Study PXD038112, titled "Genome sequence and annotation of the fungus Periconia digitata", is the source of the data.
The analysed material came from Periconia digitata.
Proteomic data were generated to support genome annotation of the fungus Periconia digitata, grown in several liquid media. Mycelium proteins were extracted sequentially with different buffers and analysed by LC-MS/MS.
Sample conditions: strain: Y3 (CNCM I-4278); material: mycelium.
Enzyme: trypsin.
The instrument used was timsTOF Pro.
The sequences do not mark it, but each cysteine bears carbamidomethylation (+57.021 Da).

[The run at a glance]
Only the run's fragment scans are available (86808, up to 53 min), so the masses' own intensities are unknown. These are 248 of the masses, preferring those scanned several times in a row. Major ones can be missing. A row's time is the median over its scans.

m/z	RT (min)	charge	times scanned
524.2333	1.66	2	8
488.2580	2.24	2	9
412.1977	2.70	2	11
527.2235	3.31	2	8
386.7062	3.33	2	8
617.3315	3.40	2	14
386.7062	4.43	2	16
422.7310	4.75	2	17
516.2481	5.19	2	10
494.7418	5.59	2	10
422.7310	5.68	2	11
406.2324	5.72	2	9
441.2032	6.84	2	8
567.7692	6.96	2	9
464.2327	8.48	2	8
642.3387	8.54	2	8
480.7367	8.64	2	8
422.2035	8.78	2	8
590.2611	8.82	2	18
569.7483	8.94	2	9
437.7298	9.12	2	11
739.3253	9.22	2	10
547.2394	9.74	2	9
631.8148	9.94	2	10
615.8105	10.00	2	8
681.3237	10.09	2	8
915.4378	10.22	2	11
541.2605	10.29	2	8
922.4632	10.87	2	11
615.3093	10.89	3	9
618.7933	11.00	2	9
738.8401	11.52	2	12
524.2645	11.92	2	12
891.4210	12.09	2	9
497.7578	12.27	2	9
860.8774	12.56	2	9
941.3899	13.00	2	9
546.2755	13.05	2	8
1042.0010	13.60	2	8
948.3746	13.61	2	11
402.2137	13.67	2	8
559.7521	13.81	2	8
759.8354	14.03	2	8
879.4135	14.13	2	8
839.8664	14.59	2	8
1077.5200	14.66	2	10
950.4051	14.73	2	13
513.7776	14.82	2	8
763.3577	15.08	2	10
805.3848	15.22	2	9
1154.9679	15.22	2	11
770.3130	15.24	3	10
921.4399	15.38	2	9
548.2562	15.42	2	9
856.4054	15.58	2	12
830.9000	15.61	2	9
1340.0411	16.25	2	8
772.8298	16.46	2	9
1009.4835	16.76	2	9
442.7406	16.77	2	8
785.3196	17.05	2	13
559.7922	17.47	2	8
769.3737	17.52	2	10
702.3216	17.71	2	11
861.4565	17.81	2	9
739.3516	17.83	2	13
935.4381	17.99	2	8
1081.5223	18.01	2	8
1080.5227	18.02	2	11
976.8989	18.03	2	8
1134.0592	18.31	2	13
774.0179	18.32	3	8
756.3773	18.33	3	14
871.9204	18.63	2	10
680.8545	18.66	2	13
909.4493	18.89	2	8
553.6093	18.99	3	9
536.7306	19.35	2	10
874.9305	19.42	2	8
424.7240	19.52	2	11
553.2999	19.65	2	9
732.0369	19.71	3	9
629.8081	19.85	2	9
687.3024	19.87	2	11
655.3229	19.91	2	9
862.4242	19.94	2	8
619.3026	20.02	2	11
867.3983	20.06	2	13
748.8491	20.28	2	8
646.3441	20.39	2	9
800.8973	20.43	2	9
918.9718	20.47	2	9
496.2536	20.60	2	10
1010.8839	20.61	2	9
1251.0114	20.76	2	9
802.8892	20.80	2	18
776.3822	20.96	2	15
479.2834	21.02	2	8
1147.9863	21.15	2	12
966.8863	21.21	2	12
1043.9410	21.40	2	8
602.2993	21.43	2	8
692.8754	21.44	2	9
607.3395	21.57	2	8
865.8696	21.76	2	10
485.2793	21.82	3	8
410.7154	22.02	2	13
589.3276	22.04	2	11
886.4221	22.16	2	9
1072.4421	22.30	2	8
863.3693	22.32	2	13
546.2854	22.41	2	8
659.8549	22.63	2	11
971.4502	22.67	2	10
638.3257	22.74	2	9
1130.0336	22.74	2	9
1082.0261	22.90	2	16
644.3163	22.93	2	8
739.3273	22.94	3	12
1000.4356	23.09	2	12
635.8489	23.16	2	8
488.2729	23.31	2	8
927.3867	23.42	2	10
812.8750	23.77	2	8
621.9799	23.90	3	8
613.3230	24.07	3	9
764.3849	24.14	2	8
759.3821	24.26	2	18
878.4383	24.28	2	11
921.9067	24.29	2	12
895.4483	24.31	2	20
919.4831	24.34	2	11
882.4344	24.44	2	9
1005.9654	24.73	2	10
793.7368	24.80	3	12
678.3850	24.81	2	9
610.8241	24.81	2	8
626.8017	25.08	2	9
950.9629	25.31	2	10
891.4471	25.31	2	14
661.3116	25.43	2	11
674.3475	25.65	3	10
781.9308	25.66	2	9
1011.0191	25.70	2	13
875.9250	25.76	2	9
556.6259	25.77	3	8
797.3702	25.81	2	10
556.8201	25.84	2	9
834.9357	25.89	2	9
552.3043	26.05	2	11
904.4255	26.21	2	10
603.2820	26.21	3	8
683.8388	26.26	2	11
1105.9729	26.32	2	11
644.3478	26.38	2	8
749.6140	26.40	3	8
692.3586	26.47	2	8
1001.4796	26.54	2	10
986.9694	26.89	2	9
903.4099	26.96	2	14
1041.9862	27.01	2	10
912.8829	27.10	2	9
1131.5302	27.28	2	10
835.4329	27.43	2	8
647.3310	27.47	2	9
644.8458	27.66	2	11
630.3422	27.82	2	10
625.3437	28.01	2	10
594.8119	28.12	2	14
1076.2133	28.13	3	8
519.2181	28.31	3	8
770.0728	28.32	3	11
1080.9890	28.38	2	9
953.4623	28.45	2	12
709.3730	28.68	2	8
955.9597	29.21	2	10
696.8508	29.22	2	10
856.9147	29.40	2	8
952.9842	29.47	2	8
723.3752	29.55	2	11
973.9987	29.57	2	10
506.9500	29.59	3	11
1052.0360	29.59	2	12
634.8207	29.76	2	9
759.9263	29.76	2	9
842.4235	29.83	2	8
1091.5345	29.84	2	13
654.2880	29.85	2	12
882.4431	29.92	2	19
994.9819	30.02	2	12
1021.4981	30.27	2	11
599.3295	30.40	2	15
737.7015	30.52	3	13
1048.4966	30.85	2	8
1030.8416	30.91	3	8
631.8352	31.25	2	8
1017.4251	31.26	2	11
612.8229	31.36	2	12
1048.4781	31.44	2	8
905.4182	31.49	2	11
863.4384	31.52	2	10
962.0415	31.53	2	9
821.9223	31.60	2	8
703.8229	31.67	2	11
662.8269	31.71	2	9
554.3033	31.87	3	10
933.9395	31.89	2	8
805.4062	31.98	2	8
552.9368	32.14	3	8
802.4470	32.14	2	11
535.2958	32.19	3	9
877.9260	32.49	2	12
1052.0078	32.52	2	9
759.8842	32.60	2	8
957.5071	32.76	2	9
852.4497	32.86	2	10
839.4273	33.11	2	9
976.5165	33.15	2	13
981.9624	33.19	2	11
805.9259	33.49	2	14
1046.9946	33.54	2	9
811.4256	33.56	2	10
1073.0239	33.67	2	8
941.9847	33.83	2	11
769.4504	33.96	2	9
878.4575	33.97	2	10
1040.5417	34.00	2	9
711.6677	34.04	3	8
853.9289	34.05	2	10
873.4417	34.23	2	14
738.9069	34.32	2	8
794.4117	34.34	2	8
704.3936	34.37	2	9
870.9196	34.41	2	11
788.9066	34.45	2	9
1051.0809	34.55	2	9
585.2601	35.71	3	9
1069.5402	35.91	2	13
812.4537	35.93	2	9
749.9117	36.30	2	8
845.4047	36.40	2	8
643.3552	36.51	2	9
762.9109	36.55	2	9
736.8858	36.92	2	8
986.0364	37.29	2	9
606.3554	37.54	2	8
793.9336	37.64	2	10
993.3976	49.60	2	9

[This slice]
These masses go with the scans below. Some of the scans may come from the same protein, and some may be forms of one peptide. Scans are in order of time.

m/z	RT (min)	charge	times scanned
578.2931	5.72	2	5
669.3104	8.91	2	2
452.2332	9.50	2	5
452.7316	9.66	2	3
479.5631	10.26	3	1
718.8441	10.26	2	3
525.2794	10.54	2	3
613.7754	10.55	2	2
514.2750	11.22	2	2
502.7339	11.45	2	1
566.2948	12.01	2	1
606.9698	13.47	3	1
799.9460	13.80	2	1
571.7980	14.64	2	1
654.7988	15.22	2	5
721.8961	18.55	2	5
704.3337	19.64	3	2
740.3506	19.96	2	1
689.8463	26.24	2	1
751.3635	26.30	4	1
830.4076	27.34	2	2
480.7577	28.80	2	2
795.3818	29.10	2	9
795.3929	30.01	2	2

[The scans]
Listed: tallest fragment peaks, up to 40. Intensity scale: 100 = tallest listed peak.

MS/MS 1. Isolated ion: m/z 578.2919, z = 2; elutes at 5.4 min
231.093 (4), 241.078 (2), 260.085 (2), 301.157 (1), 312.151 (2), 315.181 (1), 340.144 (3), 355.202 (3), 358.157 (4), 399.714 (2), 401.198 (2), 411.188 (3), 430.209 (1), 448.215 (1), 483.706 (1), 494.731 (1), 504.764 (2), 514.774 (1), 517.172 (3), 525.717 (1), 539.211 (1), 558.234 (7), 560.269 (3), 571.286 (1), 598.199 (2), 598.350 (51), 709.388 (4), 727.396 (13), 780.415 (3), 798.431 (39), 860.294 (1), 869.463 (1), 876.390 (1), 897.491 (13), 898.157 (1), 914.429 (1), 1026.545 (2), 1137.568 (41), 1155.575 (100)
Peaks accounted for: 231.093 a2; 241.078 b2-H2O; 340.144 b3-H2O; 355.202 y6-H2O 2+; 358.157 b3; 399.714 y7 2+; 411.188 b4-H2O; 504.764 y9-H2O 2+; 558.234 b5; 598.350 y5; 709.388 y6-H2O; 727.396 y6; 780.415 y7-H2O; 798.431 y7; 897.491 y8; 1026.545 y9; 1155.575 parent
First choice: EEVAEPEKPK (99%)

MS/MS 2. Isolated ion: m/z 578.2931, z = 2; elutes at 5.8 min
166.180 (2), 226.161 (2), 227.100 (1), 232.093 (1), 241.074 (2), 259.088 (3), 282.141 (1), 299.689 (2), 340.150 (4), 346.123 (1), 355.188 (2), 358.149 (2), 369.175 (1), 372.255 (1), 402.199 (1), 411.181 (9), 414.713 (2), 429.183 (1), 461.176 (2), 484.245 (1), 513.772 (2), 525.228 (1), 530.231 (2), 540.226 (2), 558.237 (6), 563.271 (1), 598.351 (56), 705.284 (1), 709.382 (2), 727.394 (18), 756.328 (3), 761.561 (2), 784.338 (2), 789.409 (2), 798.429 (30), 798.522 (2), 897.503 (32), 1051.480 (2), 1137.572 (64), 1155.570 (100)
Same precursor as scan 1 and at about the same time. Shared peaks include that scan's b5, y5, y6, y7 and y8.
Peaks accounted for: 227.100 internal EP; 259.088 b2; 340.150 b3-H2O; 372.255 y3; 411.181 b4-H2O; 513.772 y9 2+; 540.226 b5-H2O; 558.237 b5; 598.351 y5; 709.382 y6-H2O; 727.394 y6; 784.338 b7; 798.429 y7; 897.503 y8
First choice: EEVAEPEKPK (99%)

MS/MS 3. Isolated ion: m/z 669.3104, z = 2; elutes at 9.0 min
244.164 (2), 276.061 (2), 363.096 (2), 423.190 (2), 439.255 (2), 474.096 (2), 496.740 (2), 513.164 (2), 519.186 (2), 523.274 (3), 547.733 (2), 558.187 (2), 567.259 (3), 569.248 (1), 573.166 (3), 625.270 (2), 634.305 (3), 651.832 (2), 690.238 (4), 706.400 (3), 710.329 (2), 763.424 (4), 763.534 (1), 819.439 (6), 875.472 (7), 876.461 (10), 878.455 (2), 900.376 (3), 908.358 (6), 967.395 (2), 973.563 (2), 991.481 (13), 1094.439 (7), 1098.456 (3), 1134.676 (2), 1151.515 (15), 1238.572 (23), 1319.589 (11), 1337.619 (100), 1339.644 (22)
Peaks accounted for: 244.164 y2; 363.096 internal SCD; 519.186 b5; 547.733 b12 2+; 558.187 b6-H2O; 567.259 y12-H2O 2+; 690.238 b8; 819.439 y9; 876.461 y10; 900.376 b10; 991.481 y11; 1094.439 b12; 1151.515 y12; 1238.572 y13; 1337.619 parent
First choice: VSCDGGGGPLGHPK (99%)

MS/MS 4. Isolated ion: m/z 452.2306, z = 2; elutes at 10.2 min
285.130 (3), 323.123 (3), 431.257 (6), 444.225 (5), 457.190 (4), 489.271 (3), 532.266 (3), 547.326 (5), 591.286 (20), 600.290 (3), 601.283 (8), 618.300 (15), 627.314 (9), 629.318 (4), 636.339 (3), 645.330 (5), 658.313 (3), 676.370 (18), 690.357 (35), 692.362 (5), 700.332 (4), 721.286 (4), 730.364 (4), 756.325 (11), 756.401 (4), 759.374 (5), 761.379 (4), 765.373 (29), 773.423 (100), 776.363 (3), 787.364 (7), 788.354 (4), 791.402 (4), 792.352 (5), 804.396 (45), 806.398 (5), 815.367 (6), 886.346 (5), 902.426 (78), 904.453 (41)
Peaks accounted for: 431.257 y4; 591.286 y5; 690.357 y6; 787.364 y7-NH3; 804.396 y7
First choice: VNVCVGQK (90%)

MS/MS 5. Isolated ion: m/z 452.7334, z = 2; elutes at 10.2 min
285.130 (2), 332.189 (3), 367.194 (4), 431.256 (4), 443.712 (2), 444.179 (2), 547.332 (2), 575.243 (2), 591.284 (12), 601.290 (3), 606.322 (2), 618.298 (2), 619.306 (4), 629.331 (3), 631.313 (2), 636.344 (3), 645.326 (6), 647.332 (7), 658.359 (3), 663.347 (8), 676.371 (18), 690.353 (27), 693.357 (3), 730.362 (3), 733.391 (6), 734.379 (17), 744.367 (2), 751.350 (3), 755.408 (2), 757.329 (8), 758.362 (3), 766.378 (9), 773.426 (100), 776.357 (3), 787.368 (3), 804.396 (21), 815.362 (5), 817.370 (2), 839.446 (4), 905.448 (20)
Peaks accounted for: 332.189 y3; 431.256 y4; 591.284 y5; 690.353 y6; 787.368 y7-NH3; 804.396 y7
First choice: VNVCVGQK selected as M+1 (98%)

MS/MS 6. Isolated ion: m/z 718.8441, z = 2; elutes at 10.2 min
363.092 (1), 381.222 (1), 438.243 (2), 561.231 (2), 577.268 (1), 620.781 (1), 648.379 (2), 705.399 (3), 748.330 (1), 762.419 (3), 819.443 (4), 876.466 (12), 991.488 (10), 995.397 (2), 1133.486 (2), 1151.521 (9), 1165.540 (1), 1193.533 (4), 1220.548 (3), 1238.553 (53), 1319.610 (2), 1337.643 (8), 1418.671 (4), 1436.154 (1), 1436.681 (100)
Against scan 3, the neutral mass is about 99.07 Da heavier. Shared peaks include scan 3's y9, y10, y11, y12 and y13. Moved by the same mass: that scan's b12 to 1193.533 (b13 here).
Peaks accounted for: 363.092 internal SCD; 381.222 y3; 438.243 y4; 561.231 b5; 648.379 y6; 705.399 y7; 762.419 y8; 819.443 y9; 876.466 y10; 991.488 y11; 1151.521 y12; 1165.540 a13; 1193.533 b13; 1220.548 y13-H2O; 1238.553 y13; 1319.610 y14-H2O; 1436.681 parent
First choice: VVSCDGGGGPLGHPK (99%)

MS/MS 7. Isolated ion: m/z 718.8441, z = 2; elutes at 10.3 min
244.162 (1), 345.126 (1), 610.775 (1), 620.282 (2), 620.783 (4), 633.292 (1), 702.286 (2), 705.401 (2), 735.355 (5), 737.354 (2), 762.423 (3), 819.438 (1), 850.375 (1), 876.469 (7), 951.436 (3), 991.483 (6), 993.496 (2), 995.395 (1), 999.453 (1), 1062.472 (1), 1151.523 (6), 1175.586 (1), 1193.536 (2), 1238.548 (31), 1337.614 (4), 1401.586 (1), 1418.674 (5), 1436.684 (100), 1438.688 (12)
The same precursor as scan 6 and at about the same time. Shared peaks include that scan's b13, y7, y8, y9, y10, y11, y12 and y13.
Peaks accounted for: 244.162 y2; 610.775 y13-H2O 2+; 705.401 y7; 762.423 y8; 819.438 y9; 876.469 y10; 991.483 y11; 999.453 b11; 1151.523 y12; 1193.536 b13; 1238.548 y13; 1337.614 y14; 1436.684 parent
First choice: VVSCDGGGGPLGHPK (99%)

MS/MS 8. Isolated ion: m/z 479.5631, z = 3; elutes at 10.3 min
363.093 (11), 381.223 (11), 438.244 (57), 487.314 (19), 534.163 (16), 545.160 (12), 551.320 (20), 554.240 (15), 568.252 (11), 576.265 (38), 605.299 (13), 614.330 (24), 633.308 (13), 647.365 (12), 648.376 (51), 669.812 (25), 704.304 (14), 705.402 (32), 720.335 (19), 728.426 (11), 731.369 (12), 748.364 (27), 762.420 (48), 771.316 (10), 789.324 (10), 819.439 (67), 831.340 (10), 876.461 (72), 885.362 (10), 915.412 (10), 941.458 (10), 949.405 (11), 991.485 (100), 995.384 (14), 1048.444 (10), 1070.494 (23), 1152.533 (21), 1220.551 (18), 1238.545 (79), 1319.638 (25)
The same neutral mass as scan 6, in a different charge state and at about the same time. Recurring here: scan 6's y4, y6, y7, y8, y9, y10, y11 and y13.
Peaks accounted for: 363.093 internal SCD; 381.223 y3; 438.244 y4; 551.320 y5; 576.265 y12 2+; 648.376 y6; 705.402 y7; 762.420 y8; 771.316 b9-H2O; 789.324 b9; 819.439 y9; 876.461 y10; 991.485 y11; 1220.551 y13-H2O; 1238.545 y13
First choice: VVSCDGGGGPLGHPK (99%)

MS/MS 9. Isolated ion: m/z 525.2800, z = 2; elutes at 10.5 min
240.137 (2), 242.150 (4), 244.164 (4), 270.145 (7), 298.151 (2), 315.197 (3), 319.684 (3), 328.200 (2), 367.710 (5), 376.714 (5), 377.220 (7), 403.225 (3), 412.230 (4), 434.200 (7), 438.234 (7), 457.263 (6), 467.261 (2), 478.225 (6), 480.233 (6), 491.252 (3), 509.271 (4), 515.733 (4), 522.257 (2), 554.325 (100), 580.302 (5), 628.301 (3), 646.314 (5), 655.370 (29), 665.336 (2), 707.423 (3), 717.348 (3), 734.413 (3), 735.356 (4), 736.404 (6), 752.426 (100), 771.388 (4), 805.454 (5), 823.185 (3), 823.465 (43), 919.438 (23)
Peaks accounted for: 244.164 y2; 270.145 a3; 315.197 y3; 319.684 y7-NH3 2+; 367.710 y8-H2O 2+; 376.714 y8 2+; 403.225 y9-H2O 2+; 412.230 y9 2+; 457.263 y5; 478.225 b5-H2O; 554.325 y6; 646.314 b7-H2O; 655.370 y7; 717.348 b8-H2O; 734.413 y8-H2O; 735.356 b8; 752.426 y8; 805.454 y9-H2O; 823.465 y9
First choice: EPAPTPAAAPK (99%)

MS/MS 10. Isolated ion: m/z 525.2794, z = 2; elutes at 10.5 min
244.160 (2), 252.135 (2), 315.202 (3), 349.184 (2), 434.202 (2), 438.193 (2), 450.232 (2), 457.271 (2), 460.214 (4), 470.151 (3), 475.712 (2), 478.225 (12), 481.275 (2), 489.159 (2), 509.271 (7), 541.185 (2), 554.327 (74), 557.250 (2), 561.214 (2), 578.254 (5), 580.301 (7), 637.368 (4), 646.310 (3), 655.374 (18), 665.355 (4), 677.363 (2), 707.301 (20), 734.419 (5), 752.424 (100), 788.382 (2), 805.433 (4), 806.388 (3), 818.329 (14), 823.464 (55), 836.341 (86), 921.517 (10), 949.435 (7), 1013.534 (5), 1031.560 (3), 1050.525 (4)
The same precursor as scan 9 and at about the same time. Recurring here: that scan's y3, y5, y6, y7, y8 and y9.
Peaks accounted for: 315.202 y3; 457.271 y5; 478.225 b5-H2O; 509.271 internal PTPAAA; 554.327 y6; 637.368 y7-H2O; 646.310 b7-H2O; 655.374 y7; 734.419 y8-H2O; 752.424 y8; 788.382 b9-H2O; 823.464 y9
First choice: EPAPTPAAAPK (99%)

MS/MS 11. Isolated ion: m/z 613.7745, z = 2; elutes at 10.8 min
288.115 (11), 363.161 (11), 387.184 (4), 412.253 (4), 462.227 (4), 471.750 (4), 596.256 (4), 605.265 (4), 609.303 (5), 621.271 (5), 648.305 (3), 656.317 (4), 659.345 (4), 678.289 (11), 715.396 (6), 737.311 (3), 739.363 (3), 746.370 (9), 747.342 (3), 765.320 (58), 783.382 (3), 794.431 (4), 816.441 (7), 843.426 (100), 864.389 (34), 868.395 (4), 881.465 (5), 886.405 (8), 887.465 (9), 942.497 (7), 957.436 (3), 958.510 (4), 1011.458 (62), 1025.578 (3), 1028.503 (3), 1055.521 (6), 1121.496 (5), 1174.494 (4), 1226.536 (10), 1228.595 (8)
Peaks accounted for: 288.115 internal GTE; 363.161 b3; 462.227 b4; 605.265 parent-NH3 2+; 621.271 y5; 678.289 y6; 765.320 y7; 864.389 y8; 1011.458 y9; 1121.496 y10-H2O; 1226.536 parent
First choice: SQFVSGTEEDK (99%)

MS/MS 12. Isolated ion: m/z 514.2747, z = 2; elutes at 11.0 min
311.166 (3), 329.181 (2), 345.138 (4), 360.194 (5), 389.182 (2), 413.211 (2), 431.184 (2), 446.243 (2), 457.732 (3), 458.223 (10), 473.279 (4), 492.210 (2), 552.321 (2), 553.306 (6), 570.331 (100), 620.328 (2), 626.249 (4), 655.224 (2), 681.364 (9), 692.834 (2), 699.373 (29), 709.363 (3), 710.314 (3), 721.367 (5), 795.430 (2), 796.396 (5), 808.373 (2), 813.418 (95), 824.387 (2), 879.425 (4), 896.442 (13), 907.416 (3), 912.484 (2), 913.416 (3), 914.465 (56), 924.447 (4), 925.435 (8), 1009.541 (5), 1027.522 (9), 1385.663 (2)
Peaks accounted for: 311.166 b3-H2O; 329.181 b3; 345.138 internal TNE; 360.194 y3; 457.732 y8 2+; 458.223 b4; 473.279 y4; 553.306 y5-NH3; 570.331 y5; 681.364 y6-H2O; 699.373 y6; 796.396 y7-NH3; 813.418 y7; 896.442 y8-H2O; 914.465 y8
First choice: ITNEPLGQR (99%)

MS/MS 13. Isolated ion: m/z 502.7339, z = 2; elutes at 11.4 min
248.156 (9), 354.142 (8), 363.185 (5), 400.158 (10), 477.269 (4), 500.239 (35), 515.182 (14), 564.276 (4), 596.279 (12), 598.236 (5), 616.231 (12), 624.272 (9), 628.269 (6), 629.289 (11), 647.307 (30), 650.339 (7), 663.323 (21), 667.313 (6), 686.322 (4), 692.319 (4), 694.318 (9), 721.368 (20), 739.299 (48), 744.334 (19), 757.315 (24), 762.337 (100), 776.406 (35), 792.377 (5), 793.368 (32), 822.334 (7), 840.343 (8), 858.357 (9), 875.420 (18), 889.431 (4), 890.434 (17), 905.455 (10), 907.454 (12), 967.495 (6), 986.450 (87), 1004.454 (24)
Peaks accounted for: 248.156 y2; 363.185 y3; 400.158 internal DFH; 500.239 y4; 515.182 internal DFHD; 624.272 b5-H2O; 629.289 y5-H2O; 647.307 y5; 739.299 b6-H2O; 744.334 y6-H2O; 757.315 b6; 762.337 y6; 840.343 b7-H2O; 858.357 b7; 875.420 y7
First choice: ELDFHDTK (99%)

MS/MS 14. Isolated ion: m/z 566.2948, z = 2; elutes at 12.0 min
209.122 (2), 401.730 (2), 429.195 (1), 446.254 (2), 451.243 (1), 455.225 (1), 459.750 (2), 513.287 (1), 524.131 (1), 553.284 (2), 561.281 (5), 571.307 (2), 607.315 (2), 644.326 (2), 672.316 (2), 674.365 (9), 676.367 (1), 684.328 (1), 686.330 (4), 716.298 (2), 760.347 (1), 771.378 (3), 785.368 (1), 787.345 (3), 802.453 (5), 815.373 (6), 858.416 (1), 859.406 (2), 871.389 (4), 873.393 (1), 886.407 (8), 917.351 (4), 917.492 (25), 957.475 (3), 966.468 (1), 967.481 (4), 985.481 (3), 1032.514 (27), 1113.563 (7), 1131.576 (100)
Peaks accounted for: 401.730 y7 2+; 429.195 internal LDEA; 446.254 y4; 553.284 b5-H2O; 561.281 y5; 571.307 b5; 674.365 y6; 686.330 b6; 802.453 y7; 815.373 b7; 858.416 a8; 886.407 b8; 917.492 y8; 957.475 a9; 967.481 b9-H2O; 985.481 b9; 1032.514 y9; 1131.576 parent
First choice: VDDKLDEAVK (99%)

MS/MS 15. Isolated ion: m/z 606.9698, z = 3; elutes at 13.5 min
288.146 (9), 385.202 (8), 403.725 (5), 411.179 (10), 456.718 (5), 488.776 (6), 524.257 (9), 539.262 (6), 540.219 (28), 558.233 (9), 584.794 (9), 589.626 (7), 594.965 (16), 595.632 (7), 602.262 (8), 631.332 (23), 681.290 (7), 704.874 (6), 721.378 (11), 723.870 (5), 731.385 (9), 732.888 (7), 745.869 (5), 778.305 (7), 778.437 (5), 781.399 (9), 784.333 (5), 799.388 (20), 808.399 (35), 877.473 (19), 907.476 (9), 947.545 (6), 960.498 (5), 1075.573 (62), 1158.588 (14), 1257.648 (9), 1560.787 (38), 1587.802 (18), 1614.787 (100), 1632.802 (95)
Compared with scan 2, the neutral mass is about 663.32 Da heavier. Shared peaks include that scan's b5 and b7. Shifted by that mass: scan 2's y8 to 1560.787 (y15 here).
Peaks accounted for: 385.202 y4; 411.179 b4-H2O; 456.718 b8 2+; 540.219 b5-H2O; 558.233 b5; 631.332 y12 2+; 731.385 y14 2+; 784.333 b7; 808.399 b15-NH3 2+; 907.476 y9; 1560.787 y15; 1614.787 b15-H2O; 1632.802 b15
First choice: EEVAEPEKPKEPAPTPA (75%)

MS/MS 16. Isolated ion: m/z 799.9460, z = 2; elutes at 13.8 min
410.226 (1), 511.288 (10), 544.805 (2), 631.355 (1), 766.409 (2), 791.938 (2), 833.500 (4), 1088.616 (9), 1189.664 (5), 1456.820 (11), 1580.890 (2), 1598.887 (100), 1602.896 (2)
Peaks accounted for: 511.288 b6; 544.805 b12 2+; 766.409 b9; 833.500 y8; 1088.616 b12; 1189.664 y12; 1456.820 y15
First choice: AAPVATPSAPPKPAAPR (90%)

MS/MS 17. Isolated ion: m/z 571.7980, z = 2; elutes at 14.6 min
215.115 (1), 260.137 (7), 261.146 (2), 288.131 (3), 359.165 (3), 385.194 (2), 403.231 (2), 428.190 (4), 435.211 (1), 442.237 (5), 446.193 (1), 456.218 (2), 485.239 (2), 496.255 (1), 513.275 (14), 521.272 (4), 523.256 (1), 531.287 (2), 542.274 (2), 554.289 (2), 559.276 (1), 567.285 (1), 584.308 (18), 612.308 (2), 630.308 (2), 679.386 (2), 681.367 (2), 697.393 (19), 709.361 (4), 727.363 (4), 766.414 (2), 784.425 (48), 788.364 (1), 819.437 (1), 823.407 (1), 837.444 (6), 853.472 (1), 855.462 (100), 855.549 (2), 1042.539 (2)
Peaks accounted for: 260.137 a2; 288.131 b2; 359.165 b3; 428.190 b4-H2O; 442.237 y4; 513.275 y5; 521.272 y10 2+; 531.287 a5; 559.276 b5; 567.285 y6-NH3; 584.308 y6; 612.308 b6-H2O; 679.386 y7-H2O; 697.393 y7; 766.414 y8-H2O; 784.425 y8; 837.444 y9-H2O; 855.462 y9
First choice: TWASLAASAHK (99%)

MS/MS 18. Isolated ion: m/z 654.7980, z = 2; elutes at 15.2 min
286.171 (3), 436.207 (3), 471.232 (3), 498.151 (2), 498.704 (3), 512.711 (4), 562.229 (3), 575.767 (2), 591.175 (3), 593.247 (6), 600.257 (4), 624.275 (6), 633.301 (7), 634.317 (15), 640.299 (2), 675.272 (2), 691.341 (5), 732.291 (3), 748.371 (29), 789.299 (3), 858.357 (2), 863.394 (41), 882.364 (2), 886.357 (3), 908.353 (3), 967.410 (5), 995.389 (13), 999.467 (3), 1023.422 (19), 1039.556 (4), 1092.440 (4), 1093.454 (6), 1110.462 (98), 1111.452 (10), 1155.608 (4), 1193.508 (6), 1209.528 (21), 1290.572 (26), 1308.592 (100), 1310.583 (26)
Against scan 8, this peptide measures about 128.09 Da lighter. Moved by the same mass: that scan's y9 to 691.341 (y8 here), y10 to 748.371 (y9 here), y11 to 863.394 (y10 here), y13 to 1110.462 (y12 here).
Peaks accounted for: 286.171 b3; 634.317 y7; 675.272 b7; 691.341 y8; 732.291 b8; 748.371 y9; 789.299 b9; 863.394 y10; 886.357 b10; 999.467 b11; 1023.422 y11; 1092.440 y12-H2O; 1110.462 y12; 1193.508 b13; 1209.528 y13; 1308.592 parent
First choice: VVSCDGGGGPLGHP (99%)

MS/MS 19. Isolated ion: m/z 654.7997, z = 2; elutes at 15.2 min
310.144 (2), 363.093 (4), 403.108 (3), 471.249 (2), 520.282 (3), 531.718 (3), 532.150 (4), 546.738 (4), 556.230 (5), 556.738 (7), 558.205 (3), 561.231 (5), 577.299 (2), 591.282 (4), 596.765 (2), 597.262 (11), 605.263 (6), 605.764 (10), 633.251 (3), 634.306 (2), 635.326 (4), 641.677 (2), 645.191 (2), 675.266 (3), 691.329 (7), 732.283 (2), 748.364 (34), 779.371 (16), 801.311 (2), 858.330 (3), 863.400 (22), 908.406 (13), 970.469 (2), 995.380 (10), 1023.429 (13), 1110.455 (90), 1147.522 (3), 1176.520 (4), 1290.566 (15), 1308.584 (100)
Same precursor as scan 18 and at about the same time. Recurring here: scan 18's b7, b8, y9, y10, y11 and y12.
Peaks accounted for: 310.144 y3; 363.093 internal SCD; 520.282 y5; 546.738 y12-H2O 2+; 561.231 b5; 577.299 y6; 597.262 b13 2+; 605.263 y13 2+; 675.266 b7; 732.283 b8; 748.364 y9; 863.400 y10; 1023.429 y11; 1110.455 y12; 1308.584 parent
First choice: VVSCDGGGGPLGHP (99%)

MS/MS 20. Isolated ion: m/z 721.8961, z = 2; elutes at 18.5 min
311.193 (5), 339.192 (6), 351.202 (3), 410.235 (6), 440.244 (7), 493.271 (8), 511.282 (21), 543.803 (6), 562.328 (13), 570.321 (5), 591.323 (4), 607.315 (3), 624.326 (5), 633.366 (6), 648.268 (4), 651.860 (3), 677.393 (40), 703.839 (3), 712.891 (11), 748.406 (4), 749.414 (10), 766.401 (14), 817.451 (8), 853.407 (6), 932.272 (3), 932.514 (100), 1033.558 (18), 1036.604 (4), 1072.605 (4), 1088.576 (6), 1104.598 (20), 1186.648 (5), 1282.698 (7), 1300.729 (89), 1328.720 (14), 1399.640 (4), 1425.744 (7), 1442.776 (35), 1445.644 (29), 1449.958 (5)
Against scan 16, this peptide measures about 156.10 Da lighter. Recurring here: scan 16's b6 and b9. Moved by the same mass: that scan's y8 to 677.393 (y7 here), y12 to 1033.558 (y11 here), y15 to 1300.729 (y14 here).
Peaks accounted for: 410.235 b5; 493.271 b6-H2O; 511.282 b6; 543.803 y12-H2O 2+; 562.328 internal PPKPAA; 677.393 y7; 712.891 parent-H2O 2+; 766.401 b9; 817.451 y9-H2O; 932.514 y10; 1033.558 y11; 1104.598 y12; 1186.648 y13-NH3; 1282.698 y14-H2O; 1300.729 y14
First choice: AAPVATPSAPPKPAAP (90%)

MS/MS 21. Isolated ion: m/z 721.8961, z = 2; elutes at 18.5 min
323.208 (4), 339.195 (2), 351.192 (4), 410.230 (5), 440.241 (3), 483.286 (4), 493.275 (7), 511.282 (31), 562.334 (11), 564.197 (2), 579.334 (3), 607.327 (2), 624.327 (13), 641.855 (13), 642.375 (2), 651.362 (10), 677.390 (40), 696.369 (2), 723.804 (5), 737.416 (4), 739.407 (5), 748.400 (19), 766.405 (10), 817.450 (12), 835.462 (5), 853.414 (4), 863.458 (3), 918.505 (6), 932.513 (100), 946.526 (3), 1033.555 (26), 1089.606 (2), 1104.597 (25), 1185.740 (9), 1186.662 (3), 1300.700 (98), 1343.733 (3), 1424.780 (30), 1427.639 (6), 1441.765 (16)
The same precursor as scan 20 and at about the same time. The peaks in common include that scan's b5, b6, b9, y7, y10, y11 and y12.
Peaks accounted for: 339.195 b4; 410.230 b5; 483.286 y5; 493.275 b6-H2O; 511.282 b6; 562.334 internal PPKPAA; 641.855 y14-H2O 2+; 677.390 y7; 748.400 b9-H2O; 766.405 b9; 817.450 y9-H2O; 835.462 y9; 863.458 b10; 932.513 y10; 1033.555 y11; 1104.597 y12; 1300.700 y14
First choice: AAPVATPSAPPKPAAP (99%)

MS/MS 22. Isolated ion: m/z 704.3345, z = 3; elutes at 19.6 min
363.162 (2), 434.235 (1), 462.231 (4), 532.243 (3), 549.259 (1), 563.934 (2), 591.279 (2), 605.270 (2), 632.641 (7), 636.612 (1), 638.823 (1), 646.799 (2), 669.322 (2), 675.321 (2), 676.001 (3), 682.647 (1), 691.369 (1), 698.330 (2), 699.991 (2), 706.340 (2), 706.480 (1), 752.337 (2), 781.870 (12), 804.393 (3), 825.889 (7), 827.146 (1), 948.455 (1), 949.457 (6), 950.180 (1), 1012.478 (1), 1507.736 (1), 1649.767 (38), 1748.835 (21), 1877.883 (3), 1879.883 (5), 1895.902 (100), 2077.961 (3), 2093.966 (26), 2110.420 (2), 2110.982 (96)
Relative to scan 11, this peptide measures about 884.45 Da heavier. Shared peaks include scan 11's b3 and b4. Shifted by that mass: scan 11's y7 to 1649.767 (y15 here), y8 to 1748.835 (y16 here), y9 to 1895.902 (y17 here).
Peaks accounted for: 363.162 b3; 434.235 a4; 462.231 b4; 549.259 b5; 632.641 y17 3+; 675.321 y18 3+; 698.330 parent-H2O 3+; 781.870 y14 2+; 804.393 y7; 948.455 y17 2+; 1012.478 y18 2+; 1649.767 y15; 1748.835 y16; 1877.883 y17-H2O; 1895.902 y17; 2110.982 parent
First choice: SQFVSGTEEDKVNVCVGQK (90%)

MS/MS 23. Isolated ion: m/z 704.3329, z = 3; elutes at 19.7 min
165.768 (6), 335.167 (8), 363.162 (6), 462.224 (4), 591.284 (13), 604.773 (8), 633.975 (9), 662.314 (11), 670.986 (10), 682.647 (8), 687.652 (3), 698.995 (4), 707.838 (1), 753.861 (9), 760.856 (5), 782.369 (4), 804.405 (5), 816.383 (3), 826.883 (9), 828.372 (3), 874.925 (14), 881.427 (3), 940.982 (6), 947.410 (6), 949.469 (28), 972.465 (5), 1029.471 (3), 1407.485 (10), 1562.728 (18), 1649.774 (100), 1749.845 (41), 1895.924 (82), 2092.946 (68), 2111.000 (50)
Same precursor as scan 22 and at about the same time. The peaks in common include that scan's b3, y7, y15 and y17.
Peaks accounted for: 335.167 a3; 363.162 b3; 591.284 y5; 604.773 b11 2+; 760.856 b14 2+; 804.405 y7; 816.383 y15-H2O 2+; 874.925 y16 2+; 947.410 b9-H2O; 1562.728 y14; 1649.774 y15; 1895.924 y17; 2111.000 parent
First choice: SQFVSGTEEDKVNVCVGQK (90%)

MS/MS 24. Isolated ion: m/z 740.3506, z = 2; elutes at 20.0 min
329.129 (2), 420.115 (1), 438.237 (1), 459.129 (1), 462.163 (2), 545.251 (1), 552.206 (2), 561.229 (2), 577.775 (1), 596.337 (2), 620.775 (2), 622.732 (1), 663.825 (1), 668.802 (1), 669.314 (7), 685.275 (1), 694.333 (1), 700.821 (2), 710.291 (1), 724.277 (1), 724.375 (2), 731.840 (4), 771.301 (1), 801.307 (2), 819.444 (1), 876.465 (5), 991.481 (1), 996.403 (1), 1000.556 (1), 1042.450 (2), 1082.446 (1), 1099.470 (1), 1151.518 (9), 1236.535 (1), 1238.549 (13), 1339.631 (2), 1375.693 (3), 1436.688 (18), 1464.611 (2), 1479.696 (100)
Against scan 6, this peptide measures about 43.01 Da heavier. The peaks in common include scan 6's y4, y9, y10, y11, y12 and y13. Moved by the same mass: scan 6's b13 to 1236.535.
Peaks accounted for: 420.115 internal SCDG; 438.237 y4; 462.163 internal VSCD; 669.314 y14 2+; 731.840 parent-NH3 2+; 819.444 y9; 876.465 y10; 991.481 y11; 1042.450 b11; 1099.470 b12; 1151.518 y12; 1236.535 b13; 1238.549 y13; 1479.696 parent
First choice: (carb)-VVSCDGGGGPLGHPK (85%)

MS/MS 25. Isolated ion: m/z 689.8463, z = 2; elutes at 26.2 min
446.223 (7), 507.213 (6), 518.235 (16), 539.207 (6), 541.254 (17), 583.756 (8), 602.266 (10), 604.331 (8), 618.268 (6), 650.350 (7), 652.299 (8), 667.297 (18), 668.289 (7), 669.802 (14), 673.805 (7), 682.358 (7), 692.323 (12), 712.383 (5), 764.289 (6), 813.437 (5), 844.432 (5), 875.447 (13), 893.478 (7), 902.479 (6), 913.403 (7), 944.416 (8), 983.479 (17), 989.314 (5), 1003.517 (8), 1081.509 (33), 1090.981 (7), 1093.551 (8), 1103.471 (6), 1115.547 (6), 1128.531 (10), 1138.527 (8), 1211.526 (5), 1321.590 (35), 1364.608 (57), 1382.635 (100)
Peaks accounted for: 667.297 b5; 712.383 y6; 875.447 y7; 913.403 b7-H2O; 1003.517 y8; 1115.547 y9-NH3; 1128.531 b9-NH3
First choice: FVEQYYTTLSK (65%)

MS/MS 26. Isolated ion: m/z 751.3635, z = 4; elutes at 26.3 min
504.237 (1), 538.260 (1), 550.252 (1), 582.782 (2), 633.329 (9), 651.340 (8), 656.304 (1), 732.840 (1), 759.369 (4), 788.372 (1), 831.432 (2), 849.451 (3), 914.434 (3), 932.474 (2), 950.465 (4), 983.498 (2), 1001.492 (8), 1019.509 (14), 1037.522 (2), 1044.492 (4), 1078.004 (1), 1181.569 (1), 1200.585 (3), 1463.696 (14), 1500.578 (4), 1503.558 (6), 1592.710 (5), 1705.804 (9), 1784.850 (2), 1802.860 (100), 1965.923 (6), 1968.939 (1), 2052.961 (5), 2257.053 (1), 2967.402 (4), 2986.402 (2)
Peaks accounted for: 538.260 b5; 550.252 internal PTTSY; 633.329 b6-H2O; 651.340 b6; 831.432 b8-H2O; 849.451 b8; 932.474 b9-H2O; 1019.509 b10-H2O; 1037.522 b10; 1044.492 y9; 1200.585 b11; 1463.696 y13; 1592.710 y14; 1705.804 y15; 1784.850 y16-H2O; 1802.860 y16; 1965.923 y17; 2052.961 y18
First choice: EHLASLPTTSYPLEPQGHPAEVEESQR (90%)

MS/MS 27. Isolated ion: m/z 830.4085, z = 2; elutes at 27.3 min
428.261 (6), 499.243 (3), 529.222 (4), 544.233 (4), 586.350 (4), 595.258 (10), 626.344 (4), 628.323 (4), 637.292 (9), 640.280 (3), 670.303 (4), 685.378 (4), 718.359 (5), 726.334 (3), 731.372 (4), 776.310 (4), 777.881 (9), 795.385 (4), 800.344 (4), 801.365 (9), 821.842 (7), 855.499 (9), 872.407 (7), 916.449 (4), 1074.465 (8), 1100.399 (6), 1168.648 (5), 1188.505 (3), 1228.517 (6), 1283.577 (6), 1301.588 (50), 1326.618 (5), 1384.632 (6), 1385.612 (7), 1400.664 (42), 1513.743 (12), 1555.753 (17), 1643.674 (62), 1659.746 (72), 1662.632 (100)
Peaks accounted for: 586.350 y5; 726.334 b7-H2O; 801.365 b8; 1074.465 b11; 1188.505 b12; 1283.577 b13-H2O; 1301.588 b13; 1400.664 b14; 1513.743 b15
First choice: VTNVDSQGSDANIVIQ (90%)

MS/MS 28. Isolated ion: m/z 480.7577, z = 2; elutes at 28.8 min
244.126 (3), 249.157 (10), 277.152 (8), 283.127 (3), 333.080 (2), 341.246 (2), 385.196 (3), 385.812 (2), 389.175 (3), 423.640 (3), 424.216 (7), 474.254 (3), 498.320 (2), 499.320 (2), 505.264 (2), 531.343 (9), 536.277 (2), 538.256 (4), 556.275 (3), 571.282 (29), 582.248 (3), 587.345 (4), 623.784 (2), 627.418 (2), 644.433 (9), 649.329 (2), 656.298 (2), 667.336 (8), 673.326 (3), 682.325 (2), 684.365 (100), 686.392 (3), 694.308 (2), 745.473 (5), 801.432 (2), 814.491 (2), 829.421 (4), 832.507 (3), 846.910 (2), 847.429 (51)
Peaks accounted for: 244.126 y2-NH3; 249.157 a2; 277.152 b2; 424.216 y3; 571.282 y4; 667.336 y5-NH3; 684.365 y5; 847.429 y6
First choice: LYLFYNK (99%)

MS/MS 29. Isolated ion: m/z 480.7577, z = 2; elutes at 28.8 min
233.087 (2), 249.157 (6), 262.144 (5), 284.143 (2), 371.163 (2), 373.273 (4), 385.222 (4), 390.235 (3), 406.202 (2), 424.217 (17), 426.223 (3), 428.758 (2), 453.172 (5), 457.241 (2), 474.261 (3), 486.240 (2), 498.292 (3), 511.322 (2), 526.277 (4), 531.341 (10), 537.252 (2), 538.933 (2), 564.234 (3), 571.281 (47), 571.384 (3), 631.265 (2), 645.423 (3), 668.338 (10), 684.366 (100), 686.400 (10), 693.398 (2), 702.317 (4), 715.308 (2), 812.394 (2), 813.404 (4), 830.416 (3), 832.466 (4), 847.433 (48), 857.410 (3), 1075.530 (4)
The same precursor as scan 28 and at about the same time. The peaks in common include scan 28's y3, y4, y5 and y6.
Peaks accounted for: 249.157 a2; 390.235 b3; 406.202 y3-H2O; 424.217 y3; 571.281 y4; 684.366 y5; 830.416 y6-NH3; 847.433 y6
First choice: LYLFYNK (90%)

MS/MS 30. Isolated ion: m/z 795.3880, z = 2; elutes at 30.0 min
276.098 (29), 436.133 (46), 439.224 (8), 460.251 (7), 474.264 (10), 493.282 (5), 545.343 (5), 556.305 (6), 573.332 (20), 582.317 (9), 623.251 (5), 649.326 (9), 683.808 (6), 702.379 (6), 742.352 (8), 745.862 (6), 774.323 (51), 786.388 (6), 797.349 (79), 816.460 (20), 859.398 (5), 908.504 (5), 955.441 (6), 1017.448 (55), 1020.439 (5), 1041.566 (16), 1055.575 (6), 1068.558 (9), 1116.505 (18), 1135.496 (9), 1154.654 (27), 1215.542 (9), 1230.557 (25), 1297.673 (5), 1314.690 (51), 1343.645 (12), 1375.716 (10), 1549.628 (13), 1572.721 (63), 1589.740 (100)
Peaks accounted for: 276.098 y2; 436.133 y3; 474.264 b4; 545.343 a5; 556.305 b5-NH3; 573.332 b5; 649.326 b11-NH3 2+; 745.862 y12 2+; 774.323 y6; 786.388 parent-H2O 2+; 816.460 b7; 1017.448 y8; 1041.566 b9; 1116.505 y9; 1154.654 b10; 1230.557 y10; 1297.673 b11-NH3; 1314.690 b11; 1343.645 y11
First choice: VFINVDKPQICPC (99%)

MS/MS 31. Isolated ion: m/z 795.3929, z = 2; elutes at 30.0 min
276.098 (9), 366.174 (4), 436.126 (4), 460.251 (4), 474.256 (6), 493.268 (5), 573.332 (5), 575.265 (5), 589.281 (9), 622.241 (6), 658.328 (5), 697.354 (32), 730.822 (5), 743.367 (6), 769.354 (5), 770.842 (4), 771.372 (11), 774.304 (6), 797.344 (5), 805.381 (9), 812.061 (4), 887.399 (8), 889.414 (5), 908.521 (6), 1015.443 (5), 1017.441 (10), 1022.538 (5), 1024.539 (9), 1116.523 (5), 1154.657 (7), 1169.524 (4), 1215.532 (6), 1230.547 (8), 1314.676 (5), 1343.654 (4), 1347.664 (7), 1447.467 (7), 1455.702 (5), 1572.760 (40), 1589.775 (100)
The same precursor as scan 30 and at about the same time. Shared peaks include scan 30's b10, b11, y2, y3, y8, y9, y10 and y11.
Peaks accounted for: 276.098 y2; 436.126 y3; 573.332 b5; 697.354 b12-H2O 2+; 1017.441 y8; 1024.539 b9-NH3; 1116.523 y9; 1154.657 b10; 1230.547 y10; 1314.676 b11; 1343.654 y11; 1589.775 parent
First choice: VFINVDKPQICPC (99%)

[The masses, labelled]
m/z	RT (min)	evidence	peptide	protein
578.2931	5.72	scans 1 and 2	EEVAEPEKPK	Uncharacterized protein (A0A9W4UK71)
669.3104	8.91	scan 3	VSCDGGGGPLGHPK	Zinc finger CHCC-type domain-containing protein (A0A9W4U601)
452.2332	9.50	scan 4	VNVCVGQK	Uncharacterized protein (A0A9W4UK71)
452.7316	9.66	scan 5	VNVCVGQK selected as M+1	Uncharacterized protein (A0A9W4UK71)
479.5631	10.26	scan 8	VVSCDGGGGPLGHPK	Zinc finger CHCC-type domain-containing protein (A0A9W4U601)
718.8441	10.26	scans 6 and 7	VVSCDGGGGPLGHPK	Zinc finger CHCC-type domain-containing protein (A0A9W4U601)
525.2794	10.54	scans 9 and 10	EPAPTPAAAPK	Uncharacterized protein (A0A9W4UK71)
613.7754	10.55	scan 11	SQFVSGTEEDK	Uncharacterized protein (A0A9W4UK71)
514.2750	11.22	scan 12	ITNEPLGQR	Zinc finger CHCC-type domain-containing protein (A0A9W4U601)
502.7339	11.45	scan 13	ELDFHDTK	Uncharacterized protein (A0A9W4UK71)
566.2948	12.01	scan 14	VDDKLDEAVK	Uncharacterized protein (A0A9W4UK71)
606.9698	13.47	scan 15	EEVAEPEKPKEPAPTPA (uncertain)	Uncharacterized protein (A0A9W4UK71), if the peptide is right
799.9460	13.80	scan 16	AAPVATPSAPPKPAAPR	Uncharacterized protein (A0A9W4UK71)
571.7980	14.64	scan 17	TWASLAASAHK	Uncharacterized protein (A0A9W4UK71)
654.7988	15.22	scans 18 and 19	VVSCDGGGGPLGHP	Zinc finger CHCC-type domain-containing protein (A0A9W4U601)
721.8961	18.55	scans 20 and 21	AAPVATPSAPPKPAAP	Uncharacterized protein (A0A9W4UK71)
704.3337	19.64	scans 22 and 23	SQFVSGTEEDKVNVCVGQK	Uncharacterized protein (A0A9W4UK71)
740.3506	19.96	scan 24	(carb)-VVSCDGGGGPLGHPK	Zinc finger CHCC-type domain-containing protein (A0A9W4U601)
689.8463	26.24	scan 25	FVEQYYTTLSK (uncertain)	Uncharacterized protein (A0A9W4UK71), if the peptide is right
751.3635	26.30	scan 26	EHLASLPTTSYPLEPQGHPAEVEESQR	Zinc finger CHCC-type domain-containing protein (A0A9W4U601)
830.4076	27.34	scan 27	VTNVDSQGSDANIVIQ	Uncharacterized protein (A0A9W4UK71)
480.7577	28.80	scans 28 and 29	LYLFYNK	Uncharacterized protein (A0A9W4UK71)
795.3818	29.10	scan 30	VFINVDKPQICPC	Zinc finger CHCC-type domain-containing protein (A0A9W4U601)
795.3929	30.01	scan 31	VFINVDKPQICPC	Zinc finger CHCC-type domain-containing protein (A0A9W4U601)

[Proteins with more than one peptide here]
- Scans 1, 2, 4, 5, 9, 10, 11, 13, 14, 16, 17, 20, 21, 22, 23, 27, 28 and 29: 12 peptides of Uncharacterized protein (PDIGIT_LOCUS8828, A0A9W4UK71). These scans cover residues 71-77, 79-97, 105-112, 115-130, 217-226 and 272-320 of its 515 residues. Scans 15 and 25 may belong here too.
- Scans 3, 6, 7, 8, 12, 18, 19, 24, 26, 30 and 31: 6 peptides of Zinc finger CHCC-type domain-containing protein (PDIGIT_LOCUS2939, A0A9W4U601). These scans cover residues 132-159 and 173-208 of its 208 residues.